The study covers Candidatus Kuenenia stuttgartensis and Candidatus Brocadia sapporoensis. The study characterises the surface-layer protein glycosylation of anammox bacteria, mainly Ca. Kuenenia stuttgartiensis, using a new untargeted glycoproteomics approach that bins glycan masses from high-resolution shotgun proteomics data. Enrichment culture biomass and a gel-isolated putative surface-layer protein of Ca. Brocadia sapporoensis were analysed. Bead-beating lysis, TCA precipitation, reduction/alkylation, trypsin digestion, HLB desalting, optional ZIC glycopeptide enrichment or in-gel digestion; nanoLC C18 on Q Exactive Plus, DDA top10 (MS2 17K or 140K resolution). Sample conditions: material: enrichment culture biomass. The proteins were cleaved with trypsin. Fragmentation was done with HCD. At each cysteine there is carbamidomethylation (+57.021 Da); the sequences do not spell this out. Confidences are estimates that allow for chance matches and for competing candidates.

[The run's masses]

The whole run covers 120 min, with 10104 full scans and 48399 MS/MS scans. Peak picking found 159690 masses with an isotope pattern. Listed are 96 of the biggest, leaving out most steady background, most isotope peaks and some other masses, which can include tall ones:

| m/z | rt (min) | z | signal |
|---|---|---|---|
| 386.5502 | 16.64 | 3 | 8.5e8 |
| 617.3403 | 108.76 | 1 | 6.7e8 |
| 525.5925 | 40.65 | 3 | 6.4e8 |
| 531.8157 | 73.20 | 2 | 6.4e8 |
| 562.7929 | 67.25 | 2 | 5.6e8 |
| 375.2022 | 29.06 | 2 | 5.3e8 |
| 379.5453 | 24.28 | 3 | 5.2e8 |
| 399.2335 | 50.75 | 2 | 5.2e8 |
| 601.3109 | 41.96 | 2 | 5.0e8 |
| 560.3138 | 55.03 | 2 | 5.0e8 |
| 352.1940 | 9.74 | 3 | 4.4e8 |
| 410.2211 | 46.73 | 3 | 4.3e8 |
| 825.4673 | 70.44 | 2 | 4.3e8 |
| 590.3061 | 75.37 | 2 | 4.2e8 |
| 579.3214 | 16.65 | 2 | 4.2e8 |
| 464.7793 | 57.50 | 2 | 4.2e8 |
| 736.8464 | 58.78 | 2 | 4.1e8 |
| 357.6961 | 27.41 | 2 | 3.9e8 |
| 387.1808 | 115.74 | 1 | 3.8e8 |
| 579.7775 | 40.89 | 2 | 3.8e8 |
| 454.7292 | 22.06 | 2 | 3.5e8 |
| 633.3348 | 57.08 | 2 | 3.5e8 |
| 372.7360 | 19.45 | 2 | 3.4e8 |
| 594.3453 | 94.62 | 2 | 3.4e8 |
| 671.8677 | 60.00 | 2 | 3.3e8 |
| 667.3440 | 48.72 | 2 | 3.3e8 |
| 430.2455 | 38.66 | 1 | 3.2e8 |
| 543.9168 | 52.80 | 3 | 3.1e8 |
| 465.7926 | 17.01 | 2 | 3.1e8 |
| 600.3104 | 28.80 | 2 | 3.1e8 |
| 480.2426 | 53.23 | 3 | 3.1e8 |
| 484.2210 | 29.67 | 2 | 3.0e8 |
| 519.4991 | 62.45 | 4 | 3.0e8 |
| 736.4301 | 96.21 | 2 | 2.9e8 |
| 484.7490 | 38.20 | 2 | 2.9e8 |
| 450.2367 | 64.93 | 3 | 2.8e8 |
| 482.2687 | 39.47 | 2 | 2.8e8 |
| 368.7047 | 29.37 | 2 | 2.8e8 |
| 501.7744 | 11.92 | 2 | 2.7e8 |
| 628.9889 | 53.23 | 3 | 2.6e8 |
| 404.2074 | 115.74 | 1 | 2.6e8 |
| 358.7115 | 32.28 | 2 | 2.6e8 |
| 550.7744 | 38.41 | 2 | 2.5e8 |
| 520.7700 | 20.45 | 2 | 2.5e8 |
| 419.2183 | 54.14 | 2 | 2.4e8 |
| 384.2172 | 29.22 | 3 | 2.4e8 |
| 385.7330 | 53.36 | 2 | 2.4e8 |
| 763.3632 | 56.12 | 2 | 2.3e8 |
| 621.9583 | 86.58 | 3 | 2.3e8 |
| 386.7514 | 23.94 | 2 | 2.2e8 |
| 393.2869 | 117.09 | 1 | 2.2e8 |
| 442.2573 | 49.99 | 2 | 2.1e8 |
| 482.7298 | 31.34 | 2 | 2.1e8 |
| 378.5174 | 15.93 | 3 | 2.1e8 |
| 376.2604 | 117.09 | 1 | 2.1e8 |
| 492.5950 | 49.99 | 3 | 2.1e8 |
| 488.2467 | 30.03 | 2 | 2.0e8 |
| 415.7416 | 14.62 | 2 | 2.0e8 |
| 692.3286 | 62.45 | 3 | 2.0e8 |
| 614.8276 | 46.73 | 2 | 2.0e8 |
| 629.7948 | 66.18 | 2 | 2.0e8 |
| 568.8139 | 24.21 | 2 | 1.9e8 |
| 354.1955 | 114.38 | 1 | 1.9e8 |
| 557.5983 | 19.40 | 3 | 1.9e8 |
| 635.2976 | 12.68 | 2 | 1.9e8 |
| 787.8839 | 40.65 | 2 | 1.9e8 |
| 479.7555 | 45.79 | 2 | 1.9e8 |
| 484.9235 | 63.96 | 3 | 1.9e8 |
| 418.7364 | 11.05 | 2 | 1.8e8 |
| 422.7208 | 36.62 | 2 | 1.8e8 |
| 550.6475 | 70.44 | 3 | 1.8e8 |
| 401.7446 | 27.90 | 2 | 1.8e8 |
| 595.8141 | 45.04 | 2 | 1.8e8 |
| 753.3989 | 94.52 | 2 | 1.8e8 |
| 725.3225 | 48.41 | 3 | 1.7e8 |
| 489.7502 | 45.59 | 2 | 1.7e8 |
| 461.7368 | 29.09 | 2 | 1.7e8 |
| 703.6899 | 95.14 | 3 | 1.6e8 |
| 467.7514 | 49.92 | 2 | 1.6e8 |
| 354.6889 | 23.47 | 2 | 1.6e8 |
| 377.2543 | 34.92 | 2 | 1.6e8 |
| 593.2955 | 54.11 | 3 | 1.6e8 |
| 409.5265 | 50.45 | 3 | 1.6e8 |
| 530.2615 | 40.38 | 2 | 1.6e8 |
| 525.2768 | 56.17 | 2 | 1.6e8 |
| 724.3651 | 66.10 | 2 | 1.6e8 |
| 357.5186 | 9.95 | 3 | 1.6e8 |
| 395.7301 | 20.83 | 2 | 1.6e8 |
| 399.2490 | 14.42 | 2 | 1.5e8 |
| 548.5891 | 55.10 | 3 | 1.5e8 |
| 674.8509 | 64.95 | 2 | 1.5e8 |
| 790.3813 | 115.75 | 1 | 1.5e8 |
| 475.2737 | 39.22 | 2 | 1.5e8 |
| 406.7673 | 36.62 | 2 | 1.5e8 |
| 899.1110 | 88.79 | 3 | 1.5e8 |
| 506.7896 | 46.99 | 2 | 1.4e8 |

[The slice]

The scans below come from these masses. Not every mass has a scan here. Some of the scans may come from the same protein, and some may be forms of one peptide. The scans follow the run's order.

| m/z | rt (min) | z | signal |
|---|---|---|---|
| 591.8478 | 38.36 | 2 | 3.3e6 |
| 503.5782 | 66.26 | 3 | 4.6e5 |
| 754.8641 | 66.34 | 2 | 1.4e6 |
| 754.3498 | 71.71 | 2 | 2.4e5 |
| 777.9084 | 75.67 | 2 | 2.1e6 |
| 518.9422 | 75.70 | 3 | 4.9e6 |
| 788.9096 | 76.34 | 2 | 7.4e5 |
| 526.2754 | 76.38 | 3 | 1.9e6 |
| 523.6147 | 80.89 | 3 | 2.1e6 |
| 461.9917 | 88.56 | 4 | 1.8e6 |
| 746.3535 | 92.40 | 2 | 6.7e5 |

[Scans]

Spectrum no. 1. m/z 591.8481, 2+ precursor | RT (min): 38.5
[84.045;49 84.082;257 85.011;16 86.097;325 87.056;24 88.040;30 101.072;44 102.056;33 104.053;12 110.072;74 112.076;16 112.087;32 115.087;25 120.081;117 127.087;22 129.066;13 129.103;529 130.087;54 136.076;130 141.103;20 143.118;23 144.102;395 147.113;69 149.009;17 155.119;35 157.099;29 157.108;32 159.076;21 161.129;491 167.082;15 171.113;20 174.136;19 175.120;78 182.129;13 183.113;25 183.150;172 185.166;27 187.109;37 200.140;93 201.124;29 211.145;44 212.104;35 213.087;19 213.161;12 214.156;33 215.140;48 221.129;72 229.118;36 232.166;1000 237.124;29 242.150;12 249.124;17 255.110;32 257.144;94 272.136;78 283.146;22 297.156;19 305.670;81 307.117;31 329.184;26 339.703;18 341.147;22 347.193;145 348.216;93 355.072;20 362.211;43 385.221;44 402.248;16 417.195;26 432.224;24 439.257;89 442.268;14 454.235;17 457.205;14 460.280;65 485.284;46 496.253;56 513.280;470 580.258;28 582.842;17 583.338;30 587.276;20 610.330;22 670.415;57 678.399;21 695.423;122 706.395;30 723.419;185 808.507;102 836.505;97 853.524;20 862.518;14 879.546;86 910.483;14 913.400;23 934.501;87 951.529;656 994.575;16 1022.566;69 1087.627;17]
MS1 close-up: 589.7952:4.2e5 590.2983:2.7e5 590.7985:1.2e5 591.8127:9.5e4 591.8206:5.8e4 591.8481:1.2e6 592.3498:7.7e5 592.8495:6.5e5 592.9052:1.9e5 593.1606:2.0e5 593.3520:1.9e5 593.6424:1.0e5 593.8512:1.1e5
What each peak is: no assignments
Rank 1: no reliable match

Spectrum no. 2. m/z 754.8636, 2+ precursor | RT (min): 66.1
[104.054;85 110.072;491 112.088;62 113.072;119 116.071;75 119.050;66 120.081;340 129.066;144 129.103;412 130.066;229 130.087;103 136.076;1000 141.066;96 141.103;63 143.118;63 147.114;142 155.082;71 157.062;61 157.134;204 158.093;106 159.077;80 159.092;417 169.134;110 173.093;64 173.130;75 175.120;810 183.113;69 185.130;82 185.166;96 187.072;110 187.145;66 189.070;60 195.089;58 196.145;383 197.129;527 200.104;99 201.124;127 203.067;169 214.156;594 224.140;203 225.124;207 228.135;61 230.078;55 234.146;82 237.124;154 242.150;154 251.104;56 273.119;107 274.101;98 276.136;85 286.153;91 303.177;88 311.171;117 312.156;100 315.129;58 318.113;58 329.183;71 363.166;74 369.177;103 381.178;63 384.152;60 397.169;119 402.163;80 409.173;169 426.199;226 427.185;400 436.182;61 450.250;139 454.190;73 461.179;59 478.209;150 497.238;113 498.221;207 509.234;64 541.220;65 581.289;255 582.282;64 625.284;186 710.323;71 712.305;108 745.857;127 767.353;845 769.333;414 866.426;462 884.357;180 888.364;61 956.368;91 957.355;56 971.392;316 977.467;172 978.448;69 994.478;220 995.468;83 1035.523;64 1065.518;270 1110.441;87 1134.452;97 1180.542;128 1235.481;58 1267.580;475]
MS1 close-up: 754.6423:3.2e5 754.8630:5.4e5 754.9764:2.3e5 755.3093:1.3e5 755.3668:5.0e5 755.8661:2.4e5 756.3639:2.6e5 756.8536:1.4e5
What each peak is:
y1 +R	175.12
y2 +Q	303.18
y3 +F	450.25
y4 +M	581.29
y6 +GE	767.35
y7 +V	866.43
y8 +Q	994.48
y9 +A	1065.52
y10 +D	1180.54
y11 +S	1267.58
b2 +QL	242.15
b3 +S	329.18
y1-NH3	158.09
y2-NH3	286.15
b2-H2O	224.14
b2-NH3	225.12
b3-H2O	311.17
b3-NH3	312.16
b4-H2O	426.20
b4-NH3	427.19
b5-H2O	497.24
b5-NH3	498.22
a2	214.16
p-H2O++	745.86
internal-DA-CO	159.08
internal-LS-CO	173.13
internal-LS-H2O	183.11
internal-DA	187.07
internal-AQ	200.10
internal-LS	201.12
internal-SD	203.07
internal-QV	228.14
internal-FQ	276.14
internal-DAQ	315.13
internal-GEM	318.11
internal-SDAQ	402.16
Imm-M	104.05
Imm-R-NH3	112.09
Imm-F	120.08
Rank 1: QLSDAQVGEMFQR
Certainty: 0.99
From: Hemerythrin HHE cation binding domain protein (KsCSTR_40340, Q1Q7N9, Kuenenia stuttgartiensis)
Further peaks fit a co-eluting peptide: GMAHGSWNDATYSDGSFGMDR [z=3] - b2 189.07, b4 397.17, b5 454.19, y4 478.21, b6 541.22, y7 769.33, y8 884.36, b9 956.37, y9 971.39, y10 1134.45

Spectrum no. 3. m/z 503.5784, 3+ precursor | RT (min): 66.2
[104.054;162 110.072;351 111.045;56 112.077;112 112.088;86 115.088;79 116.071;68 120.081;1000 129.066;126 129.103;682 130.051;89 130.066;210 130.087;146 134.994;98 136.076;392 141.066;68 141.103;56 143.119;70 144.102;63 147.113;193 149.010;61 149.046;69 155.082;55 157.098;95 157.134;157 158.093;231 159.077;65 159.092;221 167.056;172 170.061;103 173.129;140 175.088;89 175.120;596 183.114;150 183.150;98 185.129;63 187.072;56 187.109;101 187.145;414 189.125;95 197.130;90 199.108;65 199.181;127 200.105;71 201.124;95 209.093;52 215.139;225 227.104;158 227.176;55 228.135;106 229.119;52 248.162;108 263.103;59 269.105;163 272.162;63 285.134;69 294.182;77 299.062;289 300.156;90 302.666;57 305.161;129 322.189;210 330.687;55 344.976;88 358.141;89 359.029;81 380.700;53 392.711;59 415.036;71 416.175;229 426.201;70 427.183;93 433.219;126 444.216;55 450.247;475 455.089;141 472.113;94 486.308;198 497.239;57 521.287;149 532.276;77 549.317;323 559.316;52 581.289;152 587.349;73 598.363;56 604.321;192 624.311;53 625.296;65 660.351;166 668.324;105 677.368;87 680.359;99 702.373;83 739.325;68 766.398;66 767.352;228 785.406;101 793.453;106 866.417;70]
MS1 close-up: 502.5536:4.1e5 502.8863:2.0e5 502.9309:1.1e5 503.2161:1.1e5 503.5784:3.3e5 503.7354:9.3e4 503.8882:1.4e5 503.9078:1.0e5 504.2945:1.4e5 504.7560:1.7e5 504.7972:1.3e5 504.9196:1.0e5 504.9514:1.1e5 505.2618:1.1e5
Same neutral mass as scan 2, in a different charge state and at about the same time. Shared peaks include scan 2's y1, y3, y4, y6 and y7.
What each peak is:
y1 +R	175.12
y3 +FQ	450.25
y4 +M	581.29
y6 +GE	767.35
y7 +V	866.42
y1-NH3	158.09
y3-NH3	433.22
b4-H2O	426.20
b4-NH3	427.18
b5-H2O	497.24
b6-H2O	625.30
Imm-M	104.05
Imm-R-NH3	112.09
Imm-F	120.08
Rank 1: QLSDAQVGEMFQR
Certainty: 0.95
From: Hemerythrin HHE cation binding domain protein (KsCSTR_40340, Q1Q7N9, Kuenenia stuttgartiensis)

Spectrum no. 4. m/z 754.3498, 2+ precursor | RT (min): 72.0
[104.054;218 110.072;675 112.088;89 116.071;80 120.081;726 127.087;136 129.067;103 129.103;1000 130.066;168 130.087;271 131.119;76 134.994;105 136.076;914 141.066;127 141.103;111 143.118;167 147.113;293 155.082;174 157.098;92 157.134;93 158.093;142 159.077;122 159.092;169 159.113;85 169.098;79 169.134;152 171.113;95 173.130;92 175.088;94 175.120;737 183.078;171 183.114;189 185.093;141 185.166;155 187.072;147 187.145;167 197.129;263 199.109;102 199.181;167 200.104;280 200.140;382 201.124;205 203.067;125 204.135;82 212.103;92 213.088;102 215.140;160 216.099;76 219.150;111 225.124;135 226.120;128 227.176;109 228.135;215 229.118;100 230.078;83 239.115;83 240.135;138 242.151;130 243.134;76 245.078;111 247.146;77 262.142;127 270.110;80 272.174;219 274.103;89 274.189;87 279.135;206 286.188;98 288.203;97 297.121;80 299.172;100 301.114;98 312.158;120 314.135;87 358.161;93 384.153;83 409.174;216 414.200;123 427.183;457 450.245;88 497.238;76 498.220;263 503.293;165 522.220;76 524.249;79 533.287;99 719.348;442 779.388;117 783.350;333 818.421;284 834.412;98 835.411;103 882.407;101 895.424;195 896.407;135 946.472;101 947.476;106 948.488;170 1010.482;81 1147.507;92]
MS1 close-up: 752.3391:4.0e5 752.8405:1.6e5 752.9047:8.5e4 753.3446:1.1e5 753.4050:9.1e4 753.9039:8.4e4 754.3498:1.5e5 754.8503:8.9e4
What each peak is:
y1 +R	175.12
y3 +FQ	450.25
y6 +GEM[Oxidation]	783.35
y7 +V	882.41
y8 +Q	1010.48
b2 +[Gln->pyro-Glu]-QL	225.12
b3 +S	312.16
b4 +D	427.18
b5 +A	498.22
y1-NH3	158.09
y4-CH4SO	533.29
y6-CH4SO	719.35
y7-CH4SO	818.42
y8-CH4SO	946.47
b4-H2O	409.17
a2	197.13
internal-SDA	274.10
internal-AQV	299.17
internal-DAQV	414.20
Imm-M	104.05
Imm-R-NH3	112.09
Imm-F	120.08
y8-CH4SO isotope	947.48
Rank 1: [Gln->pyro-Glu]-QLSDAQVGEM[Oxidation]FQR
Certainty: 0.99
From: Hemerythrin HHE cation binding domain protein (KsCSTR_40340, Q1Q7N9, Kuenenia stuttgartiensis)

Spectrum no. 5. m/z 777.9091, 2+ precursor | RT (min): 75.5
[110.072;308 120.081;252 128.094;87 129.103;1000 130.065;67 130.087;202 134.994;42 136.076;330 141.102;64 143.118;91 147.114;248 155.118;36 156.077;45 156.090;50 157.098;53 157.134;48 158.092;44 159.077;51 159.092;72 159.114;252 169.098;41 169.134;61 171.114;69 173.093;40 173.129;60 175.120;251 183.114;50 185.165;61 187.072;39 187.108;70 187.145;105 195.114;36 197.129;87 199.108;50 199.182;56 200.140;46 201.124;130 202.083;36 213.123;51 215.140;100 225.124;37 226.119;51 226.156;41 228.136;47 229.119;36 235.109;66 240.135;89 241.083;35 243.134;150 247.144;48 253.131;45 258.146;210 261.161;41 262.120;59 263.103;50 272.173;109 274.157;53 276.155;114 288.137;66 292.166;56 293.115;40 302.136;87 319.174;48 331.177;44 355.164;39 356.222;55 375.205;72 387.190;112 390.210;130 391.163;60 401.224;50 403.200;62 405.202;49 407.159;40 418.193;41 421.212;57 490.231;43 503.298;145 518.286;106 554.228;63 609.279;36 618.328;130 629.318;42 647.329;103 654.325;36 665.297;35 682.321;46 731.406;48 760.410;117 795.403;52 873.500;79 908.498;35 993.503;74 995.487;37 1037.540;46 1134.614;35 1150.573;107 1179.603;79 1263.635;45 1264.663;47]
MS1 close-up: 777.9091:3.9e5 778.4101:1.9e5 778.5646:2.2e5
What each peak is:
y1 +K	147.11
y2 +E	276.16
y3 +E	405.20
y4 +L	518.29
y5 +E	647.33
y6 +I	760.41
y7 +I	873.50
y9 +NF	1134.61
y10 +E	1263.64
b2 +KY	292.17
b3 +E	421.21
b5 +NF	682.32
b6 +I	795.40
b7 +I	908.50
b8 +E	1037.54
y1-H2O	129.10
y1-NH3	130.09
y2-H2O	258.15
y3-H2O	387.19
y5-H2O	629.32
b2-H2O	274.16
b3-H2O	403.20
b5-NH3	665.30
a5	654.33
internal-IIE	356.22
internal-NFI	375.21
internal-ENF	391.16
internal-YEN	407.16
internal-YENF	554.23
Imm-F	120.08
Imm-Y	136.08
Rank 1: KYENFIIELEEK
Certainty: 0.99
From: Hemerythrin HHE cation binding domain protein (KsCSTR_40340, Q1Q7N9, Kuenenia stuttgartiensis)

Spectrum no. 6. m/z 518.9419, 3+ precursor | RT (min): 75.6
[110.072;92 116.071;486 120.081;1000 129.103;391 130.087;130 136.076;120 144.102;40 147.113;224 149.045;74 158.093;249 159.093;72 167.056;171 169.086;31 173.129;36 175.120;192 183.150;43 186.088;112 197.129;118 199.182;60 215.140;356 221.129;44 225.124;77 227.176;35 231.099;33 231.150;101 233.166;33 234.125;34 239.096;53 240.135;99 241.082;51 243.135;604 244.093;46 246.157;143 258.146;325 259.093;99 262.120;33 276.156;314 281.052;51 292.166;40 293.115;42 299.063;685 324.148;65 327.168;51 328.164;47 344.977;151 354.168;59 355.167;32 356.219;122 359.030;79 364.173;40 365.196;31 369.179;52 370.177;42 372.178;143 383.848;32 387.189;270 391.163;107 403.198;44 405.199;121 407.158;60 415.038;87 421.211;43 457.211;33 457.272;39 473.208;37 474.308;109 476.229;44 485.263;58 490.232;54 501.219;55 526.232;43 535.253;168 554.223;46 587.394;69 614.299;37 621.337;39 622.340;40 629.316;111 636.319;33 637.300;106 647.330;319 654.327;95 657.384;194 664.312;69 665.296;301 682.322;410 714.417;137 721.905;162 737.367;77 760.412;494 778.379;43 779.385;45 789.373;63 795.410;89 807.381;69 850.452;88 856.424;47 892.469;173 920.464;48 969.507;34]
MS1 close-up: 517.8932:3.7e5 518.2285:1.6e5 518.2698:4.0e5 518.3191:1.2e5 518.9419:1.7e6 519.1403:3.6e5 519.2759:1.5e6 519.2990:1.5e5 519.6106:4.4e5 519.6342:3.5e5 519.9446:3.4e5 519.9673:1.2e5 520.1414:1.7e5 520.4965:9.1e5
Same neutral mass as scan 5, at another charge and at about the same time. Shared peaks include scan 5's b3, b5, b6, y1, y2, y3, y5 and y6.
What each peak is:
y1 +K	147.11
y2 +E	276.16
y3 +E	405.20
y5 +EL	647.33
y6 +I	760.41
b2 +KY	292.17
b3 +E	421.21
b4 +N	535.25
b5 +F	682.32
b6 +I	795.41
y1-H2O	129.10
y1-NH3	130.09
y2-H2O	258.15
y3-H2O	387.19
y5-H2O	629.32
b3-H2O	403.20
b5-H2O	664.31
b5-NH3	665.30
b6-NH3	778.38
a5	654.33
internal-ELE-H2O	354.17
internal-IIE	356.22
internal-ELE	372.18
internal-ENF	391.16
internal-YEN	407.16
internal-IELE	485.26
internal-ELEE	501.22
internal-YENF	554.22
Imm-F	120.08
Imm-Y	136.08
Rank 1: KYENFIIELEEK
Certainty: 0.99
From: Hemerythrin HHE cation binding domain protein (KsCSTR_40340, Q1Q7N9, Kuenenia stuttgartiensis)

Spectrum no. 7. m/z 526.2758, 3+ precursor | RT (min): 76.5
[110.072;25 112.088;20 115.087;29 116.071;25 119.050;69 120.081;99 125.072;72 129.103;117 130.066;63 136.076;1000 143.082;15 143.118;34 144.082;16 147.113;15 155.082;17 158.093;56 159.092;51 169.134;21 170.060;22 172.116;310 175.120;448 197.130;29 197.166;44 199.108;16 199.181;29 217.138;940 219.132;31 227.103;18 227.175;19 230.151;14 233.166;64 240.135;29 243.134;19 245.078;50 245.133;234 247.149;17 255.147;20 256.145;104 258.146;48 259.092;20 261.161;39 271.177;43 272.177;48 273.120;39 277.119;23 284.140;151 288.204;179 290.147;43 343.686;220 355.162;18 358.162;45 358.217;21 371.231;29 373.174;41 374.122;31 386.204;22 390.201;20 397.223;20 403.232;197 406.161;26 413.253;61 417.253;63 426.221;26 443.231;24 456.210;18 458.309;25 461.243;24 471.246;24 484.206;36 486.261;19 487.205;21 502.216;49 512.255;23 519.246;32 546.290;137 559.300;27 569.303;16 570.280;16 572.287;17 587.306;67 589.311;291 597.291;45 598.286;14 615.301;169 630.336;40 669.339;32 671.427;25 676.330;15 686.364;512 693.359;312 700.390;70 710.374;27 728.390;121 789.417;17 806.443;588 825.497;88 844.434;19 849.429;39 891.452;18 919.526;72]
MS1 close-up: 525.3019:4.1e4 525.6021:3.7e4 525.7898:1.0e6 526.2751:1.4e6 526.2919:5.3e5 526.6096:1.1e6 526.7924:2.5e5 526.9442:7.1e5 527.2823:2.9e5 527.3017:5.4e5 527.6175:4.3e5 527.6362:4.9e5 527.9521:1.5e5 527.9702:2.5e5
What each peak is:
y1 +R	175.12
y2 +D	290.15
y3 +I	403.23
y4 +W	589.31
y5 +P	686.36
y5++	343.69
y6 +Y	849.43
b2 +KE	258.15
b3 +D	373.17
b4 +E	502.22
b5 +I	615.30
b6 +L	728.39
b7 +Y	891.45
y1-NH3	158.09
y2-NH3	273.12
y3-NH3	386.20
y4-NH3	572.29
y5-NH3	669.34
b2-H2O	240.14
b3-H2O	355.16
b4-H2O	484.21
b5-H2O	597.29
b6-H2O	710.37
a2	230.15
a5	587.31
a6	700.39
internal-IL-CO	199.18
internal-IL	227.18
internal-EI	243.13
internal-ED	245.08
internal-PW-CO	256.15
internal-PW	284.14
internal-DEI	358.16
internal-EDE	374.12
internal-PWI	397.22
internal-DEIL	471.25
internal-EDEI	487.21
internal-PWID	512.26
Imm-R-NH3	112.09
Imm-Y	136.08
Imm-W	159.09
Rank 1: KEDEILYPWIDR
Certainty: 0.99
From: Hemerythrin HHE cation binding domain protein (KsCSTR_40340, Q1Q7N9, Kuenenia stuttgartiensis)

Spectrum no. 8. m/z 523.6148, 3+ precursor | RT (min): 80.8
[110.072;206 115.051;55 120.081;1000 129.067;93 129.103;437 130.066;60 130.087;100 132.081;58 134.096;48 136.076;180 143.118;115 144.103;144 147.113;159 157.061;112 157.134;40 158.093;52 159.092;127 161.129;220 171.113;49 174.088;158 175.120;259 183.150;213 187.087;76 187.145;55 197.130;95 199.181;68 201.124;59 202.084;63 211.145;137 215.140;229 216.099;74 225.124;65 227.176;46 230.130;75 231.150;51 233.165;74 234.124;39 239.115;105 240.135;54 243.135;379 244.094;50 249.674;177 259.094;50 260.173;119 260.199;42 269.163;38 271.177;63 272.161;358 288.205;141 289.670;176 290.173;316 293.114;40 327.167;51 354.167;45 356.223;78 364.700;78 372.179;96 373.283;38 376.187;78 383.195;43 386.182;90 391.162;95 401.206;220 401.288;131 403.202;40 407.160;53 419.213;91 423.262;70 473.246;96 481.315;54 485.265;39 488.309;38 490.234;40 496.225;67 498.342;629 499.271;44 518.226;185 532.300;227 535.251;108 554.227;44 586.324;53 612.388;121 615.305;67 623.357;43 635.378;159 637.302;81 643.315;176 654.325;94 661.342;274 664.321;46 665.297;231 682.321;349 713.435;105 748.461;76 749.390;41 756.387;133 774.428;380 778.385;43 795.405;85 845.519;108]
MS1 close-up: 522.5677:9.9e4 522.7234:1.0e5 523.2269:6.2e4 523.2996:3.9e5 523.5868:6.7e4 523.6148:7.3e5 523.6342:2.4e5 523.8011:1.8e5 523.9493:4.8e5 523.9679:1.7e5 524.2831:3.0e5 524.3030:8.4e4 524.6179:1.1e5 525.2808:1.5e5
Relative to scan 6, the neutral mass is about 14.02 Da heavier. Shared peaks include scan 6's b4, b5, b6 and y1. Moved by the same mass: scan 6's y2 to 290.17, y3 to 419.21, y5 to 661.34, y6 to 774.43.
What each peak is:
y1 +K	147.11
y2 +E[Methyl]	290.17
y3 +E	419.21
y4 +L	532.30
y5 +E	661.34
y6 +I	774.43
b4	535.25
b5 +F	682.32
b6 +I	795.41
y1-H2O	129.10
y1-NH3	130.09
y2-H2O	272.16
y3-H2O	401.21
b3-H2O	403.20
b4-NH3	518.23
b5-NH3	665.30
b6-NH3	778.39
a5	654.33
internal-ELE-H2O	354.17
internal-ELE	372.18
internal-ENF	391.16
internal-YEN	407.16
internal-IELE	485.27
internal-YENF	554.23
Imm-F	120.08
Imm-Y	136.08
Rank 1: KYENFIIELEE[Methyl]K
Certainty: 0.65
Not ruled out: KYENFIIELEEK[Methyl] - 0.25
From: Hemerythrin HHE cation binding domain protein (KsCSTR_40340, Q1Q7N9, Kuenenia stuttgartiensis)

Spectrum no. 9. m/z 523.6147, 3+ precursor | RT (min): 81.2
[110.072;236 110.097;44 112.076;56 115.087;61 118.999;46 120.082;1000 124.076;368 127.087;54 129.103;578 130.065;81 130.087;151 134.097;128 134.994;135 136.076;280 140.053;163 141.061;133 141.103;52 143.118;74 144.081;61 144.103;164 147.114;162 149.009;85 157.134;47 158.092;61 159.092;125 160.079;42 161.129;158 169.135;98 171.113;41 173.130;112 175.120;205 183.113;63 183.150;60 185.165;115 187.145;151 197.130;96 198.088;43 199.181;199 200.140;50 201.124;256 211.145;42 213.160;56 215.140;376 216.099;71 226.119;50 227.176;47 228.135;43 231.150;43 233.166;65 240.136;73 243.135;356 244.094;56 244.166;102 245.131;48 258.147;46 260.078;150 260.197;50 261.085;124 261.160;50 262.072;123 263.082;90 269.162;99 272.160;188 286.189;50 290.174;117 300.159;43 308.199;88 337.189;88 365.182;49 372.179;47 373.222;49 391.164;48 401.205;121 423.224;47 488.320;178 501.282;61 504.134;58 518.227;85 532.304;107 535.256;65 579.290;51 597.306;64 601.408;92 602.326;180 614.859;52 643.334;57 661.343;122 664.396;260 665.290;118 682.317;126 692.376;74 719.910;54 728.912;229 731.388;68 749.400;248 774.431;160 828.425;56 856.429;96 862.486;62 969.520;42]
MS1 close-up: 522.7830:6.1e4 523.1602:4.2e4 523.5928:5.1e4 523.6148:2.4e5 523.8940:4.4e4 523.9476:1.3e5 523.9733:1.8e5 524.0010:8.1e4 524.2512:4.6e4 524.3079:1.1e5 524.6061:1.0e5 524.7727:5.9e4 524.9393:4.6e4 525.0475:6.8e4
Against scan 6, the neutral mass is about 14.02 Da heavier. Recurring here: scan 6's b4, b5 and y1. Shifted by that mass: scan 6's y2 to 290.17, y5 to 661.34, y6 to 774.43.
What each peak is:
y1 +K	147.11
y2 +E[Methyl]	290.17
y4 +LE	532.30
y5 +E	661.34
y6 +I	774.43
b4	535.26
b5 +F	682.32
y1-H2O	129.10
y1-NH3	130.09
y2-H2O	272.16
y3-H2O	401.21
y4-NH3++	258.15
y5-H2O	643.33
b4-NH3	518.23
b5-NH3	665.29
internal-ELE	372.18
internal-ENF	391.16
Imm-F	120.08
Imm-Y	136.08
Rank 1: KYENFIIELEE[Methyl]K
Certainty: 0.75
Not ruled out: KYENFIIELE[Methyl]EK - 0.05; KYENFIIELEEK[Methyl] - 0.05
From: Hemerythrin HHE cation binding domain protein (KsCSTR_40340, Q1Q7N9, Kuenenia stuttgartiensis)

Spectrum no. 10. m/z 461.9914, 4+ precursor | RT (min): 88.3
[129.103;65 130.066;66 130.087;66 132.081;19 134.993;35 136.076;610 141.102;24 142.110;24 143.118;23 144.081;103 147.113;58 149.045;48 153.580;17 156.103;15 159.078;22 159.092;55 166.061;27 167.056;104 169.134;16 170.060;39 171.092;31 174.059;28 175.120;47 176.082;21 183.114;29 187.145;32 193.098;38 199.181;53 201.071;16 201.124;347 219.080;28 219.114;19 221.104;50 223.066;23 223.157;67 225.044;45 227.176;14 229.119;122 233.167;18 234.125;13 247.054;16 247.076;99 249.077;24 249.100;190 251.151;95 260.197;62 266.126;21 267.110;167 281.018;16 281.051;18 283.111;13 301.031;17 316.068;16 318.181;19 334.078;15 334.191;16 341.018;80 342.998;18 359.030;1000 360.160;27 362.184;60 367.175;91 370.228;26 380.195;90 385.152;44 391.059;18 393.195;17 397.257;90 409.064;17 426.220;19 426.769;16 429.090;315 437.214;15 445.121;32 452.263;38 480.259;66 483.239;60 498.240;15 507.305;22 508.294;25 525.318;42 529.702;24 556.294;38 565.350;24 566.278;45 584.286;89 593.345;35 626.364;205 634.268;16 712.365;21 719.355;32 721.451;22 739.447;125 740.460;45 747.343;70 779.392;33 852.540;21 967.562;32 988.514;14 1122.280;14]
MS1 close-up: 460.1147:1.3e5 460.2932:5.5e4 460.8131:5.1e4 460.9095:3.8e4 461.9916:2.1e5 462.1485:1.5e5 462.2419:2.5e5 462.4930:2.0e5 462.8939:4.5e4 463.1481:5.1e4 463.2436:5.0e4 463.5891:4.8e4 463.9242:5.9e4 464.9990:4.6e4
What each peak is:
y1 +K	147.11
y2 +I	260.20
y3 +H	397.26
y4 +Q	525.32
y5 +T	626.36
y6 +L	739.45
y6++	370.23
y7 +L	852.54
y7++	426.77
y8 +D	967.56
b2 +EH	267.11
b3 +L	380.20
b5 +FG	584.29
b6 +Y	747.34
y1-H2O	129.10
y1-NH3	130.09
y4-H2O	507.31
y4-NH3	508.29
b2-H2O	249.10
b3-H2O	362.18
b5-H2O	566.28
a5	556.29
a6	719.36
internal-LFG	318.18
internal-MDL	360.16
internal-TQH	367.18
internal-LTQH	480.26
Imm-Y	136.08
Rank 1: EHLFGYMDLLTQHIK
Certainty: 0.99
From: Hemerythrin HHE cation binding domain protein (KsCSTR_40340, Q1Q7N9, Kuenenia stuttgartiensis)

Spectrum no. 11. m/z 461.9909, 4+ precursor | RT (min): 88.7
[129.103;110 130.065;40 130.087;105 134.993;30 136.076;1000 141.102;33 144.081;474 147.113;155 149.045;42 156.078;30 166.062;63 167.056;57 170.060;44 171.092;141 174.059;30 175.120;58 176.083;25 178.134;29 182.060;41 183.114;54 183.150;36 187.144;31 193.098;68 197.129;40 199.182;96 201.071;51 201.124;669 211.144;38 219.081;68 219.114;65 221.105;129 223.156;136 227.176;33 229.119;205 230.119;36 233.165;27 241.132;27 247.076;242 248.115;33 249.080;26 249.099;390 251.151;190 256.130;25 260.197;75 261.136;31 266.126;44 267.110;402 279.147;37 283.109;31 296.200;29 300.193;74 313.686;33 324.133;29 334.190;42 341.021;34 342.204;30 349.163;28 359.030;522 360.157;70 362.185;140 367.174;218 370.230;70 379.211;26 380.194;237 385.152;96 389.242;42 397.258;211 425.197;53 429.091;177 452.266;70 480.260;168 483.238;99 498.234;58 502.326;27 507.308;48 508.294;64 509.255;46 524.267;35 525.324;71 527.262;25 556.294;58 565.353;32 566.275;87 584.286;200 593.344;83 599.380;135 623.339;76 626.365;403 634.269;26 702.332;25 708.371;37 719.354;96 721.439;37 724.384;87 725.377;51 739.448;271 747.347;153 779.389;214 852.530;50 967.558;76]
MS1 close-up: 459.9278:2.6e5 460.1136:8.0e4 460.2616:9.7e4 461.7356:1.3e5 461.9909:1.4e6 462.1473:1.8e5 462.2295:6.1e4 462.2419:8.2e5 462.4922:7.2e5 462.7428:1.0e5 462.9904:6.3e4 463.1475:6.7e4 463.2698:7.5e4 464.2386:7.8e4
Same precursor as scan 10 and at about the same time. Shared peaks include that scan's y1, y2, y3, y5, y6, y6++, y7 and y8.
What each peak is:
y1 +K	147.11
y2 +I	260.20
y3 +H	397.26
y5 +TQ	626.37
y5++	313.69
y6 +L	739.45
y6++	370.23
y7 +L	852.53
y8 +D	967.56
b2 +EH	267.11
b3 +L	380.19
b4 +F	527.26
b5 +G	584.29
b6 +Y	747.35
y1-H2O	129.10
y1-NH3	130.09
y4-H2O	507.31
y4-NH3	508.29
y6-H2O	721.44
y12-H2O++	724.38
b2-H2O	249.10
b3-H2O	362.19
b4-H2O	509.26
b5-H2O	566.28
a5	556.29
a6	719.35
internal-LL-CO	199.18
internal-DL-CO	201.12
internal-MD-CO	219.08
internal-HL-CO	223.16
internal-LL	227.18
internal-DL	229.12
internal-MD	247.08
internal-HL	251.15
internal-QH	266.13
internal-DLL	342.20
internal-TQH-H2O	349.16
internal-TQH	367.17
internal-QHI	379.21
internal-LTQH	480.26
Imm-Y	136.08
Rank 1: EHLFGYMDLLTQHIK
Certainty: 0.99
From: Hemerythrin HHE cation binding domain protein (KsCSTR_40340, Q1Q7N9, Kuenenia stuttgartiensis)

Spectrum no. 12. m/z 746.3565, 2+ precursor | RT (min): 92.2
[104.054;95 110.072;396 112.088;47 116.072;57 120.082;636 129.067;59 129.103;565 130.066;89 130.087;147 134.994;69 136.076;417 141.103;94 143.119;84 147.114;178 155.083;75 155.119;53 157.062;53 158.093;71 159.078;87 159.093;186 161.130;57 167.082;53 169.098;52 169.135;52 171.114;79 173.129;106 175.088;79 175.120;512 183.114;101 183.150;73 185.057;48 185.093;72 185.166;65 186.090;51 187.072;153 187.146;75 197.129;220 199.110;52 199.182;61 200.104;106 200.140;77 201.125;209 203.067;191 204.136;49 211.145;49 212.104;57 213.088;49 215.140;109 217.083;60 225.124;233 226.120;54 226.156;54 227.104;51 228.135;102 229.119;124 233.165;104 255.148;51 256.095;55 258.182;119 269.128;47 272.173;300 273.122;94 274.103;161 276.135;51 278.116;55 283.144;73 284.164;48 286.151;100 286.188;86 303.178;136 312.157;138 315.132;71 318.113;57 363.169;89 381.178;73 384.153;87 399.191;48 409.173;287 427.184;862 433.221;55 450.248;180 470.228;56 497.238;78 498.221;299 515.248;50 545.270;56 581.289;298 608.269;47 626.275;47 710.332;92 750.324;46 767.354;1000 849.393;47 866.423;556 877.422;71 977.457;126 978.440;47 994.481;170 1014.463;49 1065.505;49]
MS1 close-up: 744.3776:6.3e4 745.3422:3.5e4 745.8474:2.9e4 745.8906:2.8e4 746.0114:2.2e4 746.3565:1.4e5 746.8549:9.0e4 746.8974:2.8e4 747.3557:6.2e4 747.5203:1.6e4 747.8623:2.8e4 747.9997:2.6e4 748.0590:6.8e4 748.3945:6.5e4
Against scan 4, the neutral mass is about 15.99 Da lighter. The peaks in common include scan 4's b2, b3, b4, b5, y1 and y3. Shifted by that mass: scan 4's y6 to 767.35, y7 to 866.42, y8 to 994.48.
What each peak is:
y1 +R	175.12
y2 +Q	303.18
y3 +F	450.25
y4 +M	581.29
y5 +E	710.33
y6 +G	767.35
y7 +V	866.42
y8 +Q	994.48
b2 +[Gln->pyro-Glu]-QL	225.12
b3 +S	312.16
b4 +D	427.18
b5 +A	498.22
b6 +Q	626.28
y1-NH3	158.09
y2-NH3	286.15
y3-NH3	433.22
y6-NH3	750.32
y7-NH3	849.39
y8-NH3	977.46
b4-H2O	409.17
b6-H2O	608.27
a2	197.13
a3	284.16
a4	399.19
a5	470.23
internal-DA-CO	159.08
internal-LS-CO	173.13
internal-LS-H2O	183.11
internal-SD-H2O	185.06
internal-DA	187.07
internal-AQ	200.10
internal-QV-CO	200.14
internal-LS	201.13
internal-SD	203.07
internal-QV	228.14
internal-SDA-H2O	256.10
internal-SDA	274.10
internal-FQ	276.14
internal-DAQ	315.13
internal-GEM	318.11
Imm-M	104.05
Imm-R-NH3	112.09
Imm-F	120.08
Rank 1: [Gln->pyro-Glu]-QLSDAQVGEMFQR
Certainty: 0.90
From: Hemerythrin HHE cation binding domain protein (KsCSTR_40340, Q1Q7N9, Kuenenia stuttgartiensis)

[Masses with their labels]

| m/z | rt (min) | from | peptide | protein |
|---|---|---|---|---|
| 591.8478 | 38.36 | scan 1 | unassigned | - |
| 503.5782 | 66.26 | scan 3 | QLSDAQVGEMFQR | Hemerythrin HHE cation binding domain protein (Q1Q7N9) |
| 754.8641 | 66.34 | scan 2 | QLSDAQVGEMFQR | Hemerythrin HHE cation binding domain protein (Q1Q7N9) |
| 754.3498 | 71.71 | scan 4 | [Gln->pyro-Glu]-QLSDAQVGEM[Oxidation]FQR | Hemerythrin HHE cation binding domain protein (Q1Q7N9) |
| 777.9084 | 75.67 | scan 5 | KYENFIIELEEK | Hemerythrin HHE cation binding domain protein (Q1Q7N9) |
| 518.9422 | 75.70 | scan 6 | KYENFIIELEEK | Hemerythrin HHE cation binding domain protein (Q1Q7N9) |
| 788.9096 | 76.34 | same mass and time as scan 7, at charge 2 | KEDEILYPWIDR | Hemerythrin HHE cation binding domain protein (Q1Q7N9) |
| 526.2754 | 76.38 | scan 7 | KEDEILYPWIDR | Hemerythrin HHE cation binding domain protein (Q1Q7N9) |
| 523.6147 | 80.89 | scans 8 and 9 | KYENFIIELEE[Methyl]K (site uncertain) | Hemerythrin HHE cation binding domain protein (Q1Q7N9) |
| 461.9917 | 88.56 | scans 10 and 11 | EHLFGYMDLLTQHIK | Hemerythrin HHE cation binding domain protein (Q1Q7N9) |
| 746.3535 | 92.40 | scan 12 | [Gln->pyro-Glu]-QLSDAQVGEMFQR | Hemerythrin HHE cation binding domain protein (Q1Q7N9) |

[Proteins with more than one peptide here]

- Scans 2, 3, 4, 5, 6, 7, 8, 9, 10, 11 and 12: 4 peptides of Hemerythrin HHE cation binding domain protein (KsCSTR_40340, Q1Q7N9, Kuenenia stuttgartiensis). These scans cover residues 193-232 and 247-258 of its 265 residues.